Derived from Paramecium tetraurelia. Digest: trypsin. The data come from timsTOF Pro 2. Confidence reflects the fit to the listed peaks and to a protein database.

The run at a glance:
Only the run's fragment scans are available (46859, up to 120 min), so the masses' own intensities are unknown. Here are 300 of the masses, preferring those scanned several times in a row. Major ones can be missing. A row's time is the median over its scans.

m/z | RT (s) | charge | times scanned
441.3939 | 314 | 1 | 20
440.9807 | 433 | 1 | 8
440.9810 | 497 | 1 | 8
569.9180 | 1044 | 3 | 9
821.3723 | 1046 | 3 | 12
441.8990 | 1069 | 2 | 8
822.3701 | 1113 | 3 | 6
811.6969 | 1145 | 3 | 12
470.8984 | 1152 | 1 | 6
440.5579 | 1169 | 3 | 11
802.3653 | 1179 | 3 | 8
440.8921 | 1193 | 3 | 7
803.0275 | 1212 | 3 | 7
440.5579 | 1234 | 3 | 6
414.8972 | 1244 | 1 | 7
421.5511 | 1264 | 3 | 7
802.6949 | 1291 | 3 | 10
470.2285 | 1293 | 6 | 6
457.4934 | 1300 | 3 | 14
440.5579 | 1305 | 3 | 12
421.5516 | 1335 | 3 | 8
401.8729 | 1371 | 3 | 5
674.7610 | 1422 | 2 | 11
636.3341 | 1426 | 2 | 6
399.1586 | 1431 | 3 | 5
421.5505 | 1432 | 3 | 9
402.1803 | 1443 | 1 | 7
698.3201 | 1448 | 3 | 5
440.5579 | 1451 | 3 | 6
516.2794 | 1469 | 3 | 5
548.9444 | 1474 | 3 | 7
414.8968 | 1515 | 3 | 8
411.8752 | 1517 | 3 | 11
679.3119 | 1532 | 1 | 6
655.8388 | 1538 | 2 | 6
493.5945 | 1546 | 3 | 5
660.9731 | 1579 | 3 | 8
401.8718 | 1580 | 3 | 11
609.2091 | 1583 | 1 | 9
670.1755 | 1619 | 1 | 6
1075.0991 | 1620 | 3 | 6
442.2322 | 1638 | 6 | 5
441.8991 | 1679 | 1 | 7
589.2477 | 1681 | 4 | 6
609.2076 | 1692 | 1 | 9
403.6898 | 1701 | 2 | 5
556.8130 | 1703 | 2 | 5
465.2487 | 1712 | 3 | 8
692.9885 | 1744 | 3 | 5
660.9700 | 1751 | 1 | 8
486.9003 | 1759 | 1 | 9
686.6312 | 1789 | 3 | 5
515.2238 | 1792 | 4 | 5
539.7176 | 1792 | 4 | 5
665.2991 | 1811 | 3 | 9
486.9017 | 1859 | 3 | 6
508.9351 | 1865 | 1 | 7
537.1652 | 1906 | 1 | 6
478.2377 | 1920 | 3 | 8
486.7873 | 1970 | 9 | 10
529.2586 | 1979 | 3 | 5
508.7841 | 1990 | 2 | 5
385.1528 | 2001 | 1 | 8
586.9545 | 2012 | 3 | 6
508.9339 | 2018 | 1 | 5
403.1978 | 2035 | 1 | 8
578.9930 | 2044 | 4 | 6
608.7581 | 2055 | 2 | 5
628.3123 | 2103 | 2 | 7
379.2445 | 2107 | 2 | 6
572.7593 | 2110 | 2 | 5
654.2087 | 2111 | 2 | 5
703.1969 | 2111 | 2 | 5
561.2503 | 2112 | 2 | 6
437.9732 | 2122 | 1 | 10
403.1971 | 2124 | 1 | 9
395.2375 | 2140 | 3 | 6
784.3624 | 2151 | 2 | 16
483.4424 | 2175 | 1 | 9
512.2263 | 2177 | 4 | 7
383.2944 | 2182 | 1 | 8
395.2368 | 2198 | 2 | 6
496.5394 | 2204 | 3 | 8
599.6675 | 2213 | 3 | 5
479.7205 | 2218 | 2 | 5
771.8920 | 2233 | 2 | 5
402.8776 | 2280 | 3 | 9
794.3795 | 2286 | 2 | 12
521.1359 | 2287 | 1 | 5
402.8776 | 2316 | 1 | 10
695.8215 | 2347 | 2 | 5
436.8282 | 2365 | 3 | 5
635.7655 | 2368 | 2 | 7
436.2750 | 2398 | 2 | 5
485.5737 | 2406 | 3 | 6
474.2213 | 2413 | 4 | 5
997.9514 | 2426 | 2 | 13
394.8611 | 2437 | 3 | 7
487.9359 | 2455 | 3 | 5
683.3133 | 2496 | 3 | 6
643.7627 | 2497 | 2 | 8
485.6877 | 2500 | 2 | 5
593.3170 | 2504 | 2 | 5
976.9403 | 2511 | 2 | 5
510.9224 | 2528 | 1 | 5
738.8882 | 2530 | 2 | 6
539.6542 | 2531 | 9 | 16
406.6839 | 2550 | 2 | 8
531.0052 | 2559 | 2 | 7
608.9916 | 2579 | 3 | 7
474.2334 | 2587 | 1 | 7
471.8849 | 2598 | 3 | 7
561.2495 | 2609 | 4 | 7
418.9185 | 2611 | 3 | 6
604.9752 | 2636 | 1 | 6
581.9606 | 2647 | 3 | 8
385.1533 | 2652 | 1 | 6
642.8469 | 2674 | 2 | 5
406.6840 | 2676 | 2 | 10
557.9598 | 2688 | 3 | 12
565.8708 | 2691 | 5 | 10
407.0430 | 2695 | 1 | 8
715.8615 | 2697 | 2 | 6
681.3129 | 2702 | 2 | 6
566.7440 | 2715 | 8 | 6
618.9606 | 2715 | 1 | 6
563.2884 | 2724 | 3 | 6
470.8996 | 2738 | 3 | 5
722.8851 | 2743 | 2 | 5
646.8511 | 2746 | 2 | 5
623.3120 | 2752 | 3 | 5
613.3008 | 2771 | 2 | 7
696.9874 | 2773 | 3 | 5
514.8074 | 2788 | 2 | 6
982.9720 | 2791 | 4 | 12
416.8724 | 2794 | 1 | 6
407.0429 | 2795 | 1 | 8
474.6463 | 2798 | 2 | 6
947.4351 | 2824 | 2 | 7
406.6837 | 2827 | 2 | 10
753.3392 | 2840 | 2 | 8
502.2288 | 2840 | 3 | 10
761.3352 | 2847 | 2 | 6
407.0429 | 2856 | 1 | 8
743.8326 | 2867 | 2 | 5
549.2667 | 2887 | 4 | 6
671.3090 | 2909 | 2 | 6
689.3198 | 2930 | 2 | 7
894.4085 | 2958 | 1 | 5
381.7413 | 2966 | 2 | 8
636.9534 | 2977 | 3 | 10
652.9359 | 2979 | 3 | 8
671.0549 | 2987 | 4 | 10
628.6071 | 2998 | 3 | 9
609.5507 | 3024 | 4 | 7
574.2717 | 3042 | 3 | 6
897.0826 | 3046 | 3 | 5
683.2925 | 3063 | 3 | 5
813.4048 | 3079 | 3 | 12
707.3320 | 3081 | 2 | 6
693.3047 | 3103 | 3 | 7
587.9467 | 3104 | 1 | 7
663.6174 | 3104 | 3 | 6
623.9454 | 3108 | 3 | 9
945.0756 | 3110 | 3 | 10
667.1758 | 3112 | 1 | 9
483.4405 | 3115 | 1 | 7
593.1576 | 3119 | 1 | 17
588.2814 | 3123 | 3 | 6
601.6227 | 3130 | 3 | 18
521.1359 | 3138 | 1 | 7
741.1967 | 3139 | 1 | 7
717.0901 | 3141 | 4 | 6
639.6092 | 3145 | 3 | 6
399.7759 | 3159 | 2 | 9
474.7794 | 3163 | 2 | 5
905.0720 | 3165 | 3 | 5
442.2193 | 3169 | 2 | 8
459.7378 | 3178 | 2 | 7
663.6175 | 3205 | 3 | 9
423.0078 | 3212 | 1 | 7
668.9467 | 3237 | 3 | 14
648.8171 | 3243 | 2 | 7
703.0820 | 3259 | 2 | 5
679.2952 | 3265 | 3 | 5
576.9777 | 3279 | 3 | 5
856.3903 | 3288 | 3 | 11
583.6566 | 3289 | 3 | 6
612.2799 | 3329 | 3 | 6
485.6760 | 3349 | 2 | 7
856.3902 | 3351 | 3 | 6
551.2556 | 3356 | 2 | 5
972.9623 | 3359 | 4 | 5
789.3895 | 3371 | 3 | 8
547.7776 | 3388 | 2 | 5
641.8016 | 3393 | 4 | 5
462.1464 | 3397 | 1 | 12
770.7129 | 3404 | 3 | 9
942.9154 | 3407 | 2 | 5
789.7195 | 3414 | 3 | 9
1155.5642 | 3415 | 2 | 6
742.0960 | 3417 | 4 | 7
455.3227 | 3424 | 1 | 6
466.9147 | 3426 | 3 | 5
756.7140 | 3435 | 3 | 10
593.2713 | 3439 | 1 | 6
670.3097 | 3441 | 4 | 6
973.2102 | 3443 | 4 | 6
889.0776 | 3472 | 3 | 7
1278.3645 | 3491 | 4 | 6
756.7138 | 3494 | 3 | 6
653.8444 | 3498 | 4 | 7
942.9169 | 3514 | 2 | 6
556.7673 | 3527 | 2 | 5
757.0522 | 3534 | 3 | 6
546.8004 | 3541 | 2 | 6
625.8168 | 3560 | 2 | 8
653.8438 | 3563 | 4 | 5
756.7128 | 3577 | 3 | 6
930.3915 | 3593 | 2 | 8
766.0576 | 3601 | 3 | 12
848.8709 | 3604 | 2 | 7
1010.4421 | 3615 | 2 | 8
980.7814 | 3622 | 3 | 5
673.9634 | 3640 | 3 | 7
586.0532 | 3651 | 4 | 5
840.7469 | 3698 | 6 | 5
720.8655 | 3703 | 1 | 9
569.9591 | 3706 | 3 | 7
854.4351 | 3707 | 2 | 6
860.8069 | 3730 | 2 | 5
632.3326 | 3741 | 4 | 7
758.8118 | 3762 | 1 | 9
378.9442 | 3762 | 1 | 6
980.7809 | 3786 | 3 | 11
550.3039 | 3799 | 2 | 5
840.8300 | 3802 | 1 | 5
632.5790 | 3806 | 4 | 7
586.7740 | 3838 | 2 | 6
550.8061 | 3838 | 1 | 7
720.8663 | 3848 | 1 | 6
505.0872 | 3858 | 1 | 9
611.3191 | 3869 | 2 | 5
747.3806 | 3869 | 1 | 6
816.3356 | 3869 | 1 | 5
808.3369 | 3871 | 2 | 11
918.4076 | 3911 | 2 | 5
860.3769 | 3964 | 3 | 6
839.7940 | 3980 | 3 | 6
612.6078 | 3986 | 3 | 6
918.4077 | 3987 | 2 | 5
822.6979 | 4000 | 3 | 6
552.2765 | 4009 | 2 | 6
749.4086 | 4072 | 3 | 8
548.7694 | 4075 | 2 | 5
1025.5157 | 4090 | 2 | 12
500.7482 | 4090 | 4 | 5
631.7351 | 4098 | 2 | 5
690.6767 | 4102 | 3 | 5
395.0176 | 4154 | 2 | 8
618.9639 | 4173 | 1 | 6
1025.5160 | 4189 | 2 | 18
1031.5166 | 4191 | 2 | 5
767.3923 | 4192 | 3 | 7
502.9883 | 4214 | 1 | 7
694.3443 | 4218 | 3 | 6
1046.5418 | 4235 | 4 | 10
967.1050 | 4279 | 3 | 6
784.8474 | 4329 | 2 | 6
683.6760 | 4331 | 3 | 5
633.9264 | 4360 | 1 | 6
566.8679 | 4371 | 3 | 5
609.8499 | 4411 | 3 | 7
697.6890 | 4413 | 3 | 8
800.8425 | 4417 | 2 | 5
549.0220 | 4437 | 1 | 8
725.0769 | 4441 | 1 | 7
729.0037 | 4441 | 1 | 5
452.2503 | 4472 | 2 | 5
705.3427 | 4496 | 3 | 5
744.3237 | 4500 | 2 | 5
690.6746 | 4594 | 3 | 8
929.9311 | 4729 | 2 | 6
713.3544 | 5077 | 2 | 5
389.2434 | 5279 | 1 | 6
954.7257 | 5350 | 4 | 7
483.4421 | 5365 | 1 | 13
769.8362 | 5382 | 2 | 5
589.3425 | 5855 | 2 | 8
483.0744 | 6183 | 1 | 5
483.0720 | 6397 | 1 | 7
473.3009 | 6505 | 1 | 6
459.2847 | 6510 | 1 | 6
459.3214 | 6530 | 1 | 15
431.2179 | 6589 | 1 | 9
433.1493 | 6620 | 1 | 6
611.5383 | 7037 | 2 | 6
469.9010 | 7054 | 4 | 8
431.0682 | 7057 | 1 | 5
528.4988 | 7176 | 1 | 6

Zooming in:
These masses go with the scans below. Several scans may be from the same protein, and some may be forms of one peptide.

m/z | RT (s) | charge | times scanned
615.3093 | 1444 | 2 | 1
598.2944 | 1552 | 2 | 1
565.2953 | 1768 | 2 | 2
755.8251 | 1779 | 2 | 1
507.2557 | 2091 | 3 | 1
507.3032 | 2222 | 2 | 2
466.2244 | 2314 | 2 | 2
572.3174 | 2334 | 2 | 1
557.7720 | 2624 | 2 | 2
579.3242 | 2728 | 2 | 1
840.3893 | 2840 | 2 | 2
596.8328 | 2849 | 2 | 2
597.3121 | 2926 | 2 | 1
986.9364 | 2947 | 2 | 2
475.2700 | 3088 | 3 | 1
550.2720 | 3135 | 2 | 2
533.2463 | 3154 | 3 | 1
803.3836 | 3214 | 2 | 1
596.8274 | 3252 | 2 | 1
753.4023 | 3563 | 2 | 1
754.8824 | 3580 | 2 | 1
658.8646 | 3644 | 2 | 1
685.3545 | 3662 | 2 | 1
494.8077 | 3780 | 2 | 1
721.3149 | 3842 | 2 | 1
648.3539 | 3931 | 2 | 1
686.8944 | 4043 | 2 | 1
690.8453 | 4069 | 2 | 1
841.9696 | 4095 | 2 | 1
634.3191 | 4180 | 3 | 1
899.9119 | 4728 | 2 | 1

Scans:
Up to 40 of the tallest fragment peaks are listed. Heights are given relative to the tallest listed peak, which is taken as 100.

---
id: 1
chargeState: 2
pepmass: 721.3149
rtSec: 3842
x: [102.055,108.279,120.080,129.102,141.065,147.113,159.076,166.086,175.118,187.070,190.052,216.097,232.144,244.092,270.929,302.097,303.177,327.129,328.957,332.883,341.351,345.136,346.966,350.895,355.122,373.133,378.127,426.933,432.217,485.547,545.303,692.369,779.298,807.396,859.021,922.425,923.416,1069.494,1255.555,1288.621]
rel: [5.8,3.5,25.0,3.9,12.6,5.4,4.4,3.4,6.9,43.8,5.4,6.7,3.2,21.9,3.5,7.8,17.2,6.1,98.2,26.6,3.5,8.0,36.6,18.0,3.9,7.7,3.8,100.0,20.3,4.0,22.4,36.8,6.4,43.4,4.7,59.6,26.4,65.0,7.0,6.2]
ID: ADGEFDDFLEQR [almost certain]
Peak labels: y1 at 175.118, y2 at 303.177, y3 at 432.217, y4 at 545.303, y5 at 692.369, y6 at 807.396, y7 at 922.425, y8 at 1069.494, y10 at 1255.555, b2 at 187.070, b3 at 244.092, b4 at 373.133, b4-H2O at 355.122, a2 at 159.076, a3 at 216.097, a4 at 345.136, internal DGE at 302.097, internal FDD at 378.127, imm. E at 102.055, imm. F at 120.080

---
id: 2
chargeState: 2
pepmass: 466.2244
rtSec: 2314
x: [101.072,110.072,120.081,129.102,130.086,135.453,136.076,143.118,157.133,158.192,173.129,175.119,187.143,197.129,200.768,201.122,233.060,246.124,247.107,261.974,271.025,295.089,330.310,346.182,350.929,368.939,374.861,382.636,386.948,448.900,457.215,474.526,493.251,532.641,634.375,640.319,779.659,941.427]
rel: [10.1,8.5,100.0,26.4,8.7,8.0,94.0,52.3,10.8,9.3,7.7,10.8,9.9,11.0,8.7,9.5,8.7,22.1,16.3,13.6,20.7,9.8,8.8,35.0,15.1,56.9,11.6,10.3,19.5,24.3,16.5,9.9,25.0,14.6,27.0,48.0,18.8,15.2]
ID: QYFFGNR [more likely than not]
Peak labels: y1 at 175.119, y3 at 346.182, y4 at 493.251, y5 at 640.319, a1 at 101.072, precursor-H2O 2+ at 457.215, imm. F at 120.081, imm. Y at 136.076

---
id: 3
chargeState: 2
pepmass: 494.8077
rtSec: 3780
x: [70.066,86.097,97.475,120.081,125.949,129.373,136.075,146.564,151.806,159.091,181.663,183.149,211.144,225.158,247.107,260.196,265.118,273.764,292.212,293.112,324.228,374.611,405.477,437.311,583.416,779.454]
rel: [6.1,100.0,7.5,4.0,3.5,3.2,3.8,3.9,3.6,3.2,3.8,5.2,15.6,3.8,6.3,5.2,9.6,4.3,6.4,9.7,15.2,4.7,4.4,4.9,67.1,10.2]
ID: EYIPIILK [about even]; alternatively EYIPLLLK [about even]
Peak labels (best match): y2 at 260.196, y5 at 583.416, y5 2+ at 292.212, b2 at 293.112, a2 at 265.118, internal IP-CO at 183.149, internal IP at 211.144, internal IPI at 324.228, internal IPII at 437.311, imm. P at 70.066, imm. L/I at 86.097, imm. Y at 136.075

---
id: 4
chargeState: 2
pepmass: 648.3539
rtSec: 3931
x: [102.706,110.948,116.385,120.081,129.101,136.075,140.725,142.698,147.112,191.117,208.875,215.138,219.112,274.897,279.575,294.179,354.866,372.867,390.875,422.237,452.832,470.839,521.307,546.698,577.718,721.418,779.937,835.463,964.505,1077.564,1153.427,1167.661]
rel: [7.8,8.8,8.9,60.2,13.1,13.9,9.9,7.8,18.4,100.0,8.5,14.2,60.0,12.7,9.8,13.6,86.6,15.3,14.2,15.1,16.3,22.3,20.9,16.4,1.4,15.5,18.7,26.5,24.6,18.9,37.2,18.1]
ID: AFLENSIVQFK [almost certain]
Peak labels: y1 at 147.112, y2 at 294.179, y3 at 422.237, y4 at 521.307, y6 at 721.418, y7 at 835.463, y8 at 964.505, b2 at 219.112, y1-H2O at 129.101, a2 at 191.117, imm. F at 120.081

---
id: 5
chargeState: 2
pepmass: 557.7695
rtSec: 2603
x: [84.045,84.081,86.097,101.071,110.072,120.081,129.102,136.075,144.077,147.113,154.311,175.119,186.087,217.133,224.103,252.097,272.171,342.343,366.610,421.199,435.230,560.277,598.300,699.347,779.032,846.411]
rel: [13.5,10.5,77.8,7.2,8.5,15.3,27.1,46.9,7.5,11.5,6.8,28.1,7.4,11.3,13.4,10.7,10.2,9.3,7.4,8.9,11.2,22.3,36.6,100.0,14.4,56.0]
ID: NGPFTYYPR [almost certain]
Peak labels: y1 at 175.119, y2 at 272.171, y3 at 435.230, y4 at 598.300, y5 at 699.347, y6 at 846.411, b3-NH3 at 252.097, a2 at 144.077, imm. F at 120.081, imm. Y at 136.075

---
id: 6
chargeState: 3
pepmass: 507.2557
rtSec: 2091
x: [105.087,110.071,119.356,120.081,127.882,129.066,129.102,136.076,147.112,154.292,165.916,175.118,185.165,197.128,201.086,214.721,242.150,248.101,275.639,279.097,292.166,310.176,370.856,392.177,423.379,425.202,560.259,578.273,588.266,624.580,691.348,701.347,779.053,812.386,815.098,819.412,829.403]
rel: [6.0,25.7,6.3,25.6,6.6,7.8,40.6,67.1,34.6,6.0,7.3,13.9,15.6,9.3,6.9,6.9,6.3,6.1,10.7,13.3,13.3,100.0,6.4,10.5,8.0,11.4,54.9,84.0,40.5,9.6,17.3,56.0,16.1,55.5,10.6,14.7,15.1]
ID: APHNSAIQLYDYK [almost certain]
Peak labels: y1 at 147.112, y2 at 310.176, y3 at 425.202, y4 at 588.266, y5 at 701.347, y6 at 829.403, b6 at 578.273, b7 at 691.348, b8 at 819.412, y1-H2O at 129.102, y2-H2O at 292.166, y6-NH3 at 812.386, b6-H2O at 560.259, internal IQ at 242.150, internal YD at 279.097, imm. H at 110.071, imm. Y at 136.076

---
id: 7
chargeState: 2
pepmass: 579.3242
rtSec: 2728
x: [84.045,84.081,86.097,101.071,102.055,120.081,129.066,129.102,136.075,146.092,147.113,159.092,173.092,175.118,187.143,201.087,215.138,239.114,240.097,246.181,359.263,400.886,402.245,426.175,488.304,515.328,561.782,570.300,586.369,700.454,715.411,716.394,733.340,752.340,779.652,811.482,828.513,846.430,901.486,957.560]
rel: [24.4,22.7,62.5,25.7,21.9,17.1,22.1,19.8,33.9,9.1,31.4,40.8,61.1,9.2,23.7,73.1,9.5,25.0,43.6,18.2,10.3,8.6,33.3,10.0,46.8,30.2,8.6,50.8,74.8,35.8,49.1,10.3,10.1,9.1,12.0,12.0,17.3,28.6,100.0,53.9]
ID: AEEQIVEIVK [almost certain]
Peak labels: y1 at 147.113, y2 at 246.181, y3 at 359.263, y4 at 488.304, y6 at 700.454, y7 at 828.513, y8 at 957.560, b2 at 201.087, y1-H2O at 129.102, y7-NH3 at 811.482, a2 at 173.092, imm. E-H2O at 84.045, imm. K-NH3 at 84.081, imm. L/I at 86.097, imm. Q at 101.071, imm. E at 102.055

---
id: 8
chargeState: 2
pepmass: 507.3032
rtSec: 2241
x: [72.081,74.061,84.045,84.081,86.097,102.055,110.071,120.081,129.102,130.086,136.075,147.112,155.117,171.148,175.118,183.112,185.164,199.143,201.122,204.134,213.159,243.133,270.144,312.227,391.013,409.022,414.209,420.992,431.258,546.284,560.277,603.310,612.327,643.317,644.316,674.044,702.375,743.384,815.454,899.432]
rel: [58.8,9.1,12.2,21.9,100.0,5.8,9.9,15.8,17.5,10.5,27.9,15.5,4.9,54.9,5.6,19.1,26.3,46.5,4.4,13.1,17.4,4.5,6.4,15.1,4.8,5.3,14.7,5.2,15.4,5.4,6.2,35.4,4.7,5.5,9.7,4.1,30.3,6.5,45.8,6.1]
ID: VVLVGDAGVGK [almost certain]
Peak labels: y1 at 147.112, y2 at 204.134, y5 at 431.258, y6 at 546.284, y7 at 603.310, y8 at 702.375, y9 at 815.454, b2 at 199.143, b3 at 312.227, y1-H2O at 129.102, y1-NH3 at 130.086, a2 at 171.148, internal VL-CO at 185.164, internal VL at 213.159, imm. V at 72.081, imm. K-NH3 at 84.081, imm. L/I at 86.097

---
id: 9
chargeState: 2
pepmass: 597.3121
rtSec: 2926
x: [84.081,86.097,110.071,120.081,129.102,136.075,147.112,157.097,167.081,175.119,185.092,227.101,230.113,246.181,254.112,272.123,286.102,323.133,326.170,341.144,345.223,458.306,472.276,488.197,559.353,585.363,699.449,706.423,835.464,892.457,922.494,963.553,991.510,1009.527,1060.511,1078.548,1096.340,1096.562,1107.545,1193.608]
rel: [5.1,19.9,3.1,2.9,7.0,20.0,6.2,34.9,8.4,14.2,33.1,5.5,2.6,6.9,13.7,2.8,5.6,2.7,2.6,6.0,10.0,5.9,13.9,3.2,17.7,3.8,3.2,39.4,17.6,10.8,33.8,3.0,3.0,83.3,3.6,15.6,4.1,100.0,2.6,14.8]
ID: PSSSEFTIGIR [almost certain]
Peak labels: y1 at 175.119, y3 at 345.223, y4 at 458.306, y5 at 559.353, y6 at 706.423, y7 at 835.464, y8 at 922.494, y9 at 1009.527, y10 at 1096.562, b2 at 185.092, b3 at 272.123, b5 at 488.197, y9-H2O at 991.510, y10-H2O at 1078.548, b2-H2O at 167.081, b3-H2O at 254.112, b4-H2O at 341.144, a2 at 157.097, precursor at 1193.608, imm. L/I at 86.097, imm. F at 120.081

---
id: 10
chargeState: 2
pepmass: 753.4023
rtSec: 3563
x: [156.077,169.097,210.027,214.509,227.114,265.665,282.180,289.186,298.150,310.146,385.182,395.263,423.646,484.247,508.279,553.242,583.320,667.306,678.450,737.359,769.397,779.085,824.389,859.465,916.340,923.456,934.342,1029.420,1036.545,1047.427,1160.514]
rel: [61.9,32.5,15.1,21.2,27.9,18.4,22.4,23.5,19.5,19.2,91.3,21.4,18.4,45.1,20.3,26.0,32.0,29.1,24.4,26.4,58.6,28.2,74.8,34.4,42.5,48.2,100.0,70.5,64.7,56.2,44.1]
ID: TSPAIIVSAISSGM(+15.99)R [highly likely]
Peak labels: y5 at 553.242, y7 at 737.359, y8 at 824.389, y9 at 923.456, y10 at 1036.545, y9-CH4SO at 859.465

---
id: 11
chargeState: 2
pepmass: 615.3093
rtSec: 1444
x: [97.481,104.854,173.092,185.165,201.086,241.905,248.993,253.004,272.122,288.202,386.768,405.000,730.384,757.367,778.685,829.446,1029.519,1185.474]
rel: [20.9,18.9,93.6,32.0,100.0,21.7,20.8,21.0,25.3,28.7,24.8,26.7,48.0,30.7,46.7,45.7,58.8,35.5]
ID: AEAEVNQAELR [almost certain]
Peak labels: y2 at 288.202, y6 at 730.384, y7 at 829.446, y9 at 1029.519, b2 at 201.086, b3 at 272.122, a2 at 173.092

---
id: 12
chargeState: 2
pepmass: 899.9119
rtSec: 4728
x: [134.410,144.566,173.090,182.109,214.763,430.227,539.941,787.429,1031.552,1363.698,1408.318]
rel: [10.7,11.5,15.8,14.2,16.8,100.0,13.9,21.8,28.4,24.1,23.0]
ID: TADDYSDPFPLFPGEK [highly likely]
Peak labels: y4 at 430.227, y7 at 787.429, y9 at 1031.552, b2 at 173.090

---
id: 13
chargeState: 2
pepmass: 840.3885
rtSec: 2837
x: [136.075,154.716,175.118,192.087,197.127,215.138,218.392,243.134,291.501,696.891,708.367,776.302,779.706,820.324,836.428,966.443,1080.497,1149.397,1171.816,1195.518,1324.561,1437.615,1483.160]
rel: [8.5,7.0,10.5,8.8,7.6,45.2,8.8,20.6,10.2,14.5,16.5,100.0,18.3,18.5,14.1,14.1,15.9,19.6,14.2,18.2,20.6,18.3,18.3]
ID: EIIEDDEQYEQIR [almost certain]
Peak labels: y1 at 175.118, y5 at 708.367, y6 at 836.428, y8 at 1080.497, y9 at 1195.518, y10 at 1324.561, b2 at 243.134, a2 at 215.138, imm. Y at 136.075

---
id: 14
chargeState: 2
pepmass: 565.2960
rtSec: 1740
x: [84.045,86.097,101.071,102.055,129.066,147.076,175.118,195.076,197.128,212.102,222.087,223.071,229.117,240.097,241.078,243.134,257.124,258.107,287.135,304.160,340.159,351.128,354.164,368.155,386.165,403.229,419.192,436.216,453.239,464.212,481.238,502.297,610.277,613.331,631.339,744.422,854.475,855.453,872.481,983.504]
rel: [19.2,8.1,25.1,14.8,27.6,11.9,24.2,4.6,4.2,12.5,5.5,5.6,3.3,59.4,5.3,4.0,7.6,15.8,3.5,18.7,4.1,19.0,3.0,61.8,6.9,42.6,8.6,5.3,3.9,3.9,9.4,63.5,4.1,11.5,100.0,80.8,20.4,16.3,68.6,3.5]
ID: EQQLEVVER [almost certain]
Peak labels: y1 at 175.118, y2 at 304.160, y3 at 403.229, y4 at 502.297, y5 at 631.339, y6 at 744.422, y7 at 872.481, b2 at 258.107, b3 at 386.165, y2-NH3 at 287.135, y5-H2O at 613.331, y7-H2O at 854.475, y7-NH3 at 855.453, y8-NH3 at 983.504, b2-H2O at 240.097, b2-NH3 at 241.078, b3-H2O at 368.155, b4-H2O at 481.238, b5-H2O at 610.277, a1 at 102.055, internal EV at 229.117, internal LE at 243.134, internal QQ at 257.124, imm. E-H2O at 84.045, imm. L/I at 86.097, imm. Q at 101.071

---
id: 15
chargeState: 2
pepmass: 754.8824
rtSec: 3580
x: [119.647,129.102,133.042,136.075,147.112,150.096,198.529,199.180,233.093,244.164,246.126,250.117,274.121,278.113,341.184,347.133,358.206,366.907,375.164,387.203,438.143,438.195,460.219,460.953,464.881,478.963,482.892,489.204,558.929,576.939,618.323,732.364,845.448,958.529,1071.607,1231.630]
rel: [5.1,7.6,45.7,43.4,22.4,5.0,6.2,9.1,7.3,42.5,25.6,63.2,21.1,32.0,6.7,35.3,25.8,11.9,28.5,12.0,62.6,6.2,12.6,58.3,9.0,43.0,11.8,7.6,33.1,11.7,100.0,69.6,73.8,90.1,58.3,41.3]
ID: NYC(+57.02)IILNPYNPK [almost certain]
Peak labels: y1 at 147.112, y2 at 244.164, y3 at 358.206, y5 at 618.323, y6 at 732.364, y7 at 845.448, y8 at 958.529, y9 at 1071.607, y10 at 1231.630, b2 at 278.113, b3 at 438.143, y1-H2O at 129.102, y3-NH3 at 341.184, a2 at 250.117, internal C(+57.02)I-CO at 246.126, internal C(+57.02)I at 274.121, internal NPY at 375.164, internal C(+57.02)II at 387.203, internal NPYN at 489.204, imm. C(cam) at 133.042, imm. Y at 136.075

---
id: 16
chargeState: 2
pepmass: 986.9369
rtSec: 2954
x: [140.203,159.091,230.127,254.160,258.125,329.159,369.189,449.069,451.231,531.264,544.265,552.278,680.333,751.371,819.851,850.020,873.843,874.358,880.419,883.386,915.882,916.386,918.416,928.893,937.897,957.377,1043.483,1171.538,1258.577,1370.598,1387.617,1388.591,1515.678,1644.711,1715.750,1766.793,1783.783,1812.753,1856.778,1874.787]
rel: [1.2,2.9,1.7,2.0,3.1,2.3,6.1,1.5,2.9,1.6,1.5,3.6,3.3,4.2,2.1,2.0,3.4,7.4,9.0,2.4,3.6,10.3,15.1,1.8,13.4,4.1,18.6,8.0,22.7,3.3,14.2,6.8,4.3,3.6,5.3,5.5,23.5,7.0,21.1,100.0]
ID: WAAEQESQYEAQTFER [almost certain]
Peak labels: y3 at 451.231, y4 at 552.278, y5 at 680.333, y6 at 751.371, y7 at 880.419, y8 at 1043.483, y9 at 1171.538, y10 at 1258.577, y11 at 1387.617, y12 at 1515.678, y13 at 1644.711, y14 at 1715.750, b2 at 258.125, b3 at 329.159, y11-NH3 at 1370.598, a2 at 230.127, imm. W at 159.091

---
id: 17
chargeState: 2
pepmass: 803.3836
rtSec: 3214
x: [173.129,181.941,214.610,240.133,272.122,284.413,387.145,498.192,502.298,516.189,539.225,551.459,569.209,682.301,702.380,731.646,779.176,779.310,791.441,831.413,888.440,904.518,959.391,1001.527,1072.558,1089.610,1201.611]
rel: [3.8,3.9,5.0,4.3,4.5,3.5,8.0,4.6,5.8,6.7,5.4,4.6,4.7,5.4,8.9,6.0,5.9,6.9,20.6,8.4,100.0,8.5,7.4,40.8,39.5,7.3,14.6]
ID: DSTTEALGEAEVEVR [almost certain]
Peak labels: y4 at 502.298, y6 at 702.380, y7 at 831.413, y8 at 888.440, y9 at 1001.527, y10 at 1072.558, y11 at 1201.611, b4-H2O at 387.145, b5-H2O at 516.189

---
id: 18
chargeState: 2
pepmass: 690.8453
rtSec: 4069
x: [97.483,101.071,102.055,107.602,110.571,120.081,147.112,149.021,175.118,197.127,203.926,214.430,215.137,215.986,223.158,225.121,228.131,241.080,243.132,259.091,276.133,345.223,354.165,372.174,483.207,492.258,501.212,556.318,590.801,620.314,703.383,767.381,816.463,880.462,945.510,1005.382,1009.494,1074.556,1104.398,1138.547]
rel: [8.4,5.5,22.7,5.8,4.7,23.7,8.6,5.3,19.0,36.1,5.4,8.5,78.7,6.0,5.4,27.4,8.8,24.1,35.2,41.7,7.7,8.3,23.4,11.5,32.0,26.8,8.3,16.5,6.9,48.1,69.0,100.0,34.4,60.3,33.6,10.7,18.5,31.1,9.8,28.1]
ID: ELEELFQM(+15.99)GLR [almost certain]
Peak labels: y1 at 175.118, y3 at 345.223, y4 at 492.258, y5 at 620.314, y6 at 767.381, y7 at 880.462, y8 at 1009.494, y9 at 1138.547, b2 at 243.132, b3 at 372.174, b4 at 501.212, y5-CH4SO at 556.318, y6-CH4SO at 703.383, y7-CH4SO at 816.463, y8-CH4SO at 945.510, y9-CH4SO at 1074.556, b2-H2O at 225.121, b3-H2O at 354.165, b4-H2O at 483.207, a1 at 102.055, a2 at 215.137, internal EE-H2O at 241.080, internal EE at 259.091, internal FQ at 276.133, imm. Q at 101.071, imm. F at 120.081

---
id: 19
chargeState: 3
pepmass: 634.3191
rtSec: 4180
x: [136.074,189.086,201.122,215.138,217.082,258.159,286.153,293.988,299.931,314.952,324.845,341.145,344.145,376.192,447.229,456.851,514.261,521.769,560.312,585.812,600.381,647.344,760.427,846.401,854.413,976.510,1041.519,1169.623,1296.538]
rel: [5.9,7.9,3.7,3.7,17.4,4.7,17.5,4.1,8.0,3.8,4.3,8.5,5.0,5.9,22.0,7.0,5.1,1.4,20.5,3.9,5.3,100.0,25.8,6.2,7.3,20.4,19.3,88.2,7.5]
ID: VWLDPNEASEISLANSR [almost certain]
Peak labels: y3 at 376.192, y4 at 447.229, y5 at 560.312, y6 at 647.344, y7 at 760.427, y9 at 976.510, b2 at 286.153, b4 at 514.261, a2 at 258.159, internal SE-CO at 189.086, internal IS at 201.122, internal SE at 217.082, internal PNE at 341.145

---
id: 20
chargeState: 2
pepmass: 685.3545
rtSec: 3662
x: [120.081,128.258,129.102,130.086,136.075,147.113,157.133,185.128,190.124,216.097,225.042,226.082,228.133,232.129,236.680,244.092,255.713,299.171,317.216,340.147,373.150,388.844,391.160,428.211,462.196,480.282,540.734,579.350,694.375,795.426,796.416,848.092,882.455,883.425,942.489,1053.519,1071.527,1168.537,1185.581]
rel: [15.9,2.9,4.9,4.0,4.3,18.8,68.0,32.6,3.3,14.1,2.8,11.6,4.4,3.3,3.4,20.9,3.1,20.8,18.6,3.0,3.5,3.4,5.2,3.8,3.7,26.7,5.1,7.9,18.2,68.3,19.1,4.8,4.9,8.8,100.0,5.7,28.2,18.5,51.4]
ID: ALNEFTDVYGIK [almost certain]
Peak labels: y1 at 147.113, y3 at 317.216, y4 at 480.282, y5 at 579.350, y6 at 694.375, y7 at 795.426, y8 at 942.489, y9 at 1071.527, y10 at 1185.581, b2 at 185.128, b3 at 299.171, b4 at 428.211, y1-H2O at 129.102, y1-NH3 at 130.086, y9-H2O at 1053.519, y10-NH3 at 1168.537, a2 at 157.133, internal NE-CO at 216.097, internal NE-H2O at 226.082, internal LN at 228.133, internal NE at 244.092, internal NEF-H2O at 373.150, internal NEF at 391.160, imm. F at 120.081, imm. Y at 136.075

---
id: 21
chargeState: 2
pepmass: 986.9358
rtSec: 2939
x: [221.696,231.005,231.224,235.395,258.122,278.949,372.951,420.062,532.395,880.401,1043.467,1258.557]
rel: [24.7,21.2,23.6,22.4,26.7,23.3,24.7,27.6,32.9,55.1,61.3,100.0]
Same precursor as scan 16 and at about the same time. Recurring here: that scan's b2, y7, y8 and y10.
ID: WAAEQESQYEAQTFER [highly likely]
Peak labels: y7 at 880.401, y8 at 1043.467, y10 at 1258.557, b2 at 258.122

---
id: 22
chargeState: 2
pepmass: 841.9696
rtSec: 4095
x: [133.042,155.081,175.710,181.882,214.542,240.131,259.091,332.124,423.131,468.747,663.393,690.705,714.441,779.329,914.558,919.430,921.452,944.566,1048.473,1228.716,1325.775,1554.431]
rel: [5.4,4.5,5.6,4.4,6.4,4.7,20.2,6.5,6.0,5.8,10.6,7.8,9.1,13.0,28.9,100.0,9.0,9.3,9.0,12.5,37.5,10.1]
ID: EEVPSGGIVTGIGLINK [highly likely]
Peak labels: y7 at 714.441, y9 at 914.558, y13 at 1228.716, y14 at 1325.775, y14 2+ at 663.393, b2 at 259.091

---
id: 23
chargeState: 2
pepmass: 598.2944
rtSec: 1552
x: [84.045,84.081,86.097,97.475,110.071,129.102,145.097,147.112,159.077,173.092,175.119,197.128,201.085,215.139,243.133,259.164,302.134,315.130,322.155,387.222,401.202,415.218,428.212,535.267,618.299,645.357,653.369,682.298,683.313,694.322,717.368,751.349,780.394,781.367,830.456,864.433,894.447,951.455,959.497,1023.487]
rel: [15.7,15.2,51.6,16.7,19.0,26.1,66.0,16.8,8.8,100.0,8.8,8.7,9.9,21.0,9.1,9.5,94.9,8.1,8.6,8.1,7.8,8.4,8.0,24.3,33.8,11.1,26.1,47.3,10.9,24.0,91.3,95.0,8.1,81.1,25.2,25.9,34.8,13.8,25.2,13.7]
ID: TAEIVM(+15.99)NVM(+15.99)R [almost certain]
Peak labels: y1 at 175.119, y2 at 322.155, y4 at 535.267, y5 at 682.298, y6 at 781.367, y7 at 894.447, y8 at 1023.487, b2 at 173.092, b3 at 302.134, b4 at 415.218, y5-CH4SO at 618.299, y6-CH4SO at 717.368, y7-CH4SO at 830.456, y8-CH4SO at 959.497, a2 at 145.097, a4 at 387.222, internal AE at 201.085, internal EI-CO at 215.139, internal EI at 243.133, imm. E-H2O at 84.045, imm. L/I at 86.097

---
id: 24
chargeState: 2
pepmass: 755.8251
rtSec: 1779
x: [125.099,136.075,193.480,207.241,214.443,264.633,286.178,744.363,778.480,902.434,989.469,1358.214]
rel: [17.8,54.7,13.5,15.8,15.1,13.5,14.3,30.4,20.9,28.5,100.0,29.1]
ID: YDNESSAYYATAR [highly likely]
Peak labels: y6 at 744.363, y8 at 902.434, y9 at 989.469, imm. Y at 136.075

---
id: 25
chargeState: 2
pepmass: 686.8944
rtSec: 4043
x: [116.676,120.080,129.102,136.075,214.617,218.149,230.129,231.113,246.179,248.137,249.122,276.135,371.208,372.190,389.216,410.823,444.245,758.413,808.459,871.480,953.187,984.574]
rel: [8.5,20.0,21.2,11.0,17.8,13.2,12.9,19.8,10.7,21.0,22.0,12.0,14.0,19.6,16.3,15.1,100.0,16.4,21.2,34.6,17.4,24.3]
ID: QFILINSIPEAK [almost certain]
Peak labels: y2 at 218.149, y4 at 444.245, y7 at 758.413, y8 at 871.480, y9 at 984.574, b2 at 276.135, b3 at 389.216, y1-H2O at 129.102, b3-H2O at 371.208, b3-NH3 at 372.190, a2 at 248.137, imm. F at 120.080

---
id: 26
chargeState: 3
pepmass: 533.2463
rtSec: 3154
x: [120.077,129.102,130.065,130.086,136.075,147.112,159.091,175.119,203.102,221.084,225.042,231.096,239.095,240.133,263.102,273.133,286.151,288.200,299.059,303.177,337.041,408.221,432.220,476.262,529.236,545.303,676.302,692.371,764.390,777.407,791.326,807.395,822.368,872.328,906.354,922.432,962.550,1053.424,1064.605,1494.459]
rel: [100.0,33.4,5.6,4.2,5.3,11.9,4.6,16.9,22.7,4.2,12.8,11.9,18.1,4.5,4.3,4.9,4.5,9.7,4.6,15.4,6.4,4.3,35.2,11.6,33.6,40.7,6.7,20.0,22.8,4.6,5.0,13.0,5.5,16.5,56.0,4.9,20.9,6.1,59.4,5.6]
Against scan 1, this peptide measures about 156.10 Da heavier. The peaks in common include scan 1's y1, y2, y3, y4, y5, y6 and y7. Shifted by that mass: that scan's b4 to 529.236 (b5 here).
ID: RADGEFDDFLEQR [almost certain]
Peak labels: y1 at 175.119, y2 at 303.177, y3 at 432.220, y4 at 545.303, y5 at 692.371, y6 at 807.395, y7 at 922.432, b5 at 529.236, b6 at 676.302, b7 at 791.326, b8 at 906.354, b9 at 1053.424, y2-NH3 at 286.151

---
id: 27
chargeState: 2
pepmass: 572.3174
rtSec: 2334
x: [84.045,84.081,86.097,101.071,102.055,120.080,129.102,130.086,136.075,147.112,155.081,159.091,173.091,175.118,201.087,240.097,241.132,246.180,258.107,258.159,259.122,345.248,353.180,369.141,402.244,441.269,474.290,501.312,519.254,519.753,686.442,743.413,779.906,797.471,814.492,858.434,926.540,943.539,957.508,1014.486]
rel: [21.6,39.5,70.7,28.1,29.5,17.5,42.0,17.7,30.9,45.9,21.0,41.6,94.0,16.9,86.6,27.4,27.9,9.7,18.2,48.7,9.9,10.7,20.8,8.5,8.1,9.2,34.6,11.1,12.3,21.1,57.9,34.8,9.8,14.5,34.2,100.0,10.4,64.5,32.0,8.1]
ID: AEEQIVEVVK [almost certain]
Peak labels: y1 at 147.112, y2 at 246.180, y3 at 345.248, y4 at 474.290, y6 at 686.442, y8 at 943.539, b2 at 201.087, y1-H2O at 129.102, y1-NH3 at 130.086, y7-NH3 at 797.471, a2 at 173.091, internal EQ-H2O at 240.097, internal EQ at 258.107, internal IVEV at 441.269, imm. E-H2O at 84.045, imm. K-NH3 at 84.081, imm. L/I at 86.097, imm. Q at 101.071, imm. E at 102.055

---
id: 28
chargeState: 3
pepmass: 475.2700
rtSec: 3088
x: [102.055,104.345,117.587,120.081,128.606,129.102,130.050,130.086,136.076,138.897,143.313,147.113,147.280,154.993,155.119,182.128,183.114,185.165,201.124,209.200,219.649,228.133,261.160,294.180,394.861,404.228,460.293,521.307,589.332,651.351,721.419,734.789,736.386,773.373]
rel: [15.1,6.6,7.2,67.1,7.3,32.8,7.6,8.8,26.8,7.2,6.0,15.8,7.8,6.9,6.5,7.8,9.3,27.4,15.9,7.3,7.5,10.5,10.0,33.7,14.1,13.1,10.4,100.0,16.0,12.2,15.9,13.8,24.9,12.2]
Compared with scan 4, the neutral mass is about 128.09 Da heavier. The peaks in common include that scan's y1, y2, y4 and y6.
ID: KAFLENSIVQFK [almost certain]
Peak labels: y1 at 147.113, y2 at 294.180, y4 at 521.307, y4 2+ at 261.160, y6 at 721.419, b4 at 460.293, b5 at 589.332, y1-H2O at 129.102, y1-NH3 at 130.086, y3-H2O at 404.228, b2-H2O at 182.128, b2-NH3 at 183.114, b7-NH3 at 773.373, internal SI at 201.124, internal VQ at 228.133, imm. E at 102.055, imm. F at 120.081

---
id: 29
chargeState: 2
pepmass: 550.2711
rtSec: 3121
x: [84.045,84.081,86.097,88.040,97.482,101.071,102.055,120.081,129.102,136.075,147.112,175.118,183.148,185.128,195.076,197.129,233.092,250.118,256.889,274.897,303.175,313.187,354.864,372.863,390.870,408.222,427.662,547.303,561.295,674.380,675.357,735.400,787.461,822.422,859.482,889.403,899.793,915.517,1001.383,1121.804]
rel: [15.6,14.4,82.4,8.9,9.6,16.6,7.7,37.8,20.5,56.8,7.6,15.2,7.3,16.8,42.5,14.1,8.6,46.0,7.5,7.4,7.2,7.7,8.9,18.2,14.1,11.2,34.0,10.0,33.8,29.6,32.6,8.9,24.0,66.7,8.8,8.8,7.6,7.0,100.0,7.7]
ID: NYFQLC(+57.02)VR [almost certain]
Peak labels: y1 at 175.118, y4 at 547.303, y5 at 675.357, y6 at 822.422, a2 at 250.118, imm. Q-NH3 at 84.045, imm. L/I at 86.097, imm. Q at 101.071, imm. F at 120.081, imm. Y at 136.075

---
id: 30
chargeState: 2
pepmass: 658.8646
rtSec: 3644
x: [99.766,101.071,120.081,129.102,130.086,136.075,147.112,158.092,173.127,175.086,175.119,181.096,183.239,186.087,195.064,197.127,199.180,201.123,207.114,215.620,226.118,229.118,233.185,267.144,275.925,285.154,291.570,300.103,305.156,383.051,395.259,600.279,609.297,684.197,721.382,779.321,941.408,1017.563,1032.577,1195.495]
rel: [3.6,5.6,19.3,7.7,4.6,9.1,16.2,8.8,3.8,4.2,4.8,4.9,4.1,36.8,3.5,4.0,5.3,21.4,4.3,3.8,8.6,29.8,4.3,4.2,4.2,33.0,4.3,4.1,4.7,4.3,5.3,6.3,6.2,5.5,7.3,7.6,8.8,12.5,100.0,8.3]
ID: NAVPTIGIEFAGK [about even]
Peak labels: y1 at 147.112, y7 at 721.382, y10 at 1032.577, b2 at 186.087, b3 at 285.154, y1-H2O at 129.102, y1-NH3 at 130.086, b3-H2O at 267.144, a2 at 158.092, internal VP at 197.127, imm. F at 120.081

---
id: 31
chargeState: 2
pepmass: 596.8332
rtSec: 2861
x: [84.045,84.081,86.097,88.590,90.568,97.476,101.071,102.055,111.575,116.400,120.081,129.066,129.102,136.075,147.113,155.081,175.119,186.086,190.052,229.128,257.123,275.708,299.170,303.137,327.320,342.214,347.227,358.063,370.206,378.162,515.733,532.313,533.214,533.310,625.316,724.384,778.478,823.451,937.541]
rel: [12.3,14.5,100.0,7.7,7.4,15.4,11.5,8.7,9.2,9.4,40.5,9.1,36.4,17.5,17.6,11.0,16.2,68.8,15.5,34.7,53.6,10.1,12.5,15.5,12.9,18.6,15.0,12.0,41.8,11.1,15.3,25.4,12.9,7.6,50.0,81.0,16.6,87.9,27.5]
ID: AGGALVVYDVTK [almost certain]
Peak labels: y1 at 147.113, y3 at 347.227, y5 at 625.316, y6 at 724.384, y7 at 823.451, b2 at 129.066, b3 at 186.086, b4 at 257.123, b5 at 370.206, y1-H2O at 129.102, a2 at 101.071, a4 at 229.128, a5 at 342.214, internal GGAL at 299.170, internal VYD at 378.162, imm. K-NH3 at 84.081, imm. L/I at 86.097, imm. Y at 136.075

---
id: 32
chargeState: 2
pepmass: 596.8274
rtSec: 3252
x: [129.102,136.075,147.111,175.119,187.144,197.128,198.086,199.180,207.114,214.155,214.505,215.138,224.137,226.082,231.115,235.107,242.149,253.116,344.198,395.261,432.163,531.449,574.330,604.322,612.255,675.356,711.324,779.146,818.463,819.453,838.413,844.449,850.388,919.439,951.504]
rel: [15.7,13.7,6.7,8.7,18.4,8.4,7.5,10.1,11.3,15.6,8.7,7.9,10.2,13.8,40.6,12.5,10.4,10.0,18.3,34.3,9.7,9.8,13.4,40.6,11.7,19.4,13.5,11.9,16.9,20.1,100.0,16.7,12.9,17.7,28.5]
ID: QLIYAGFAGPR [almost certain]
Peak labels: y1 at 175.119, y6 at 604.322, y7 at 675.356, y8 at 838.413, y9 at 951.504, b2 at 242.149, b2-H2O at 224.137, a2 at 214.155, imm. Y at 136.075

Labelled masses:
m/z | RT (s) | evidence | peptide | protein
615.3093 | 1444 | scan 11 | AEAEVNQAELR | Major vault protein (A0DWW7)
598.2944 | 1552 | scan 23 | TAEIVM(+15.99)NVM(+15.99)R | Uncharacterized protein (A0CIH8)
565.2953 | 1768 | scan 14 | EQQLEVVER | T4A (or a close relative)
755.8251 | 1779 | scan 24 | YDNESSAYYATAR | methylcrotonoyl-CoA carboxylase (A0DFN4)
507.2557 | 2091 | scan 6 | APHNSAIQLYDYK | Major vault protein (A0DWW7)
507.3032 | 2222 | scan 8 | VVLVGDAGVGK | Uncharacterized protein (A0E5M1)
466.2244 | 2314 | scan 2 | QYFFGNR (uncertain) | a variant or close relative of Uncharacterized protein (A0CIH8), if the peptide is right
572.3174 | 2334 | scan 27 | AEEQIVEVVK | a variant or close relative of Major vault protein (A0DWW7)
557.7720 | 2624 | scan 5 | NGPFTYYPR | Major vault protein (A0DWW7)
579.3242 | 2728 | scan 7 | AEEQIVEIVK | Major vault protein (A0DWW7)
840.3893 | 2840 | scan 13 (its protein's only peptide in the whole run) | EIIEDDEQYEQIR | Chromo domain-containing protein (A0EFC5) (rests on one peptide)
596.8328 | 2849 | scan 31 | AGGALVVYDVTK | Uncharacterized protein (A0E5M1)
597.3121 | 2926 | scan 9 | PSSSEFTIGIR | Uncharacterized protein (A0CIH8)
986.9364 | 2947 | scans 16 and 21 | WAAEQESQYEAQTFER | T4A (or a close relative)
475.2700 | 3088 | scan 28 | KAFLENSIVQFK | T4A (or a close relative)
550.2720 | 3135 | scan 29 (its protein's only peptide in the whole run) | NYFQLC(+57.02)VR | Uncharacterized protein (A0D1A1) (rests on one peptide)
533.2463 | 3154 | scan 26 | RADGEFDDFLEQR | Uncharacterized protein (A0CIH8)
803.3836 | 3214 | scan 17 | DSTTEALGEAEVEVR | T4A (or a close relative)
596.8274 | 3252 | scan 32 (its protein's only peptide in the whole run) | QLIYAGFAGPR | 4-alpha-glucanotransferase (A0BWA0) (rests on one peptide)
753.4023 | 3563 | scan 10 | TSPAIIVSAISSGM(+15.99)R | Histidine kinase/HSP90-like ATPase domain-containing protein (A0DIA4)
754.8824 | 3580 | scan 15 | NYC(+57.02)IILNPYNPK | Major vault protein (A0DWW7)
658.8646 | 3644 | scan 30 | NAVPTIGIEFAGK (uncertain) | Uncharacterized protein (A0E5M1), if the peptide is right
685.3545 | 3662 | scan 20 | ALNEFTDVYGIK | Major vault protein (A0DWW7)
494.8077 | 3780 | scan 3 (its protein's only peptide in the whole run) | EYIPIILK (only a guess) | RING-type domain-containing protein (A0D4Y1), if the peptide is right (rests on one peptide)
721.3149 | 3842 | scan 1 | ADGEFDDFLEQR | Uncharacterized protein (A0CIH8)
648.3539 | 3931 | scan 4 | AFLENSIVQFK | T4A (or a close relative)
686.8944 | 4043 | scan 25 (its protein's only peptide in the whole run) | QFILINSIPEAK | USP domain-containing protein (A0BWQ3) (rests on one peptide)
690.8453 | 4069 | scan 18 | ELEELFQM(+15.99)GLR | Uncharacterized protein (A0CIH8)
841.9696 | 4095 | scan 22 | EEVPSGGIVTGIGLINK | methylcrotonoyl-CoA carboxylase (A0DFN4)
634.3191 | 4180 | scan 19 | VWLDPNEASEISLANSR | Large ribosomal subunit protein eL19 domain-containing protein (A0DAP8)
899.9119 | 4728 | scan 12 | TADDYSDPFPLFPGEK | Major vault protein (A0DWW7)

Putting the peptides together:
- Scans 1, 9, 18, 23 and 26: 5 peptides of Uncharacterized protein (GSPATT00007730001, A0CIH8). These scans cover residues 31-41, 72-82, 183-192 and 207-219 of its 232 residues. Scan 2 may belong here too.
- Scans 4, 14, 16, 17, 21 and 28: 5 peptides of Trichocyst matrix protein T4-A (T4A, Q27182). These scans cover residues 113-127, 275-286 and 316-340 of its 363 residues. Each could also come from a close relative.
- Scans 5, 6, 7, 11, 12, 15, 20 and 27: 8 peptides of Major vault protein (GSPATT00021177001, A0DWW7) or of its close relatives.
- Scans 8 and 31: 2 peptides of Uncharacterized protein (GSPATT00003449001, A0E5M1). These scans cover residues 15-25 and 86-97 of its 219 residues. Scan 30 may belong here too.
- Scans 22 and 24: 2 peptides of methylcrotonoyl-CoA carboxylase (GSPATT00016664001, A0DFN4). These scans cover residues 97-113 and 495-507 of its 546 residues.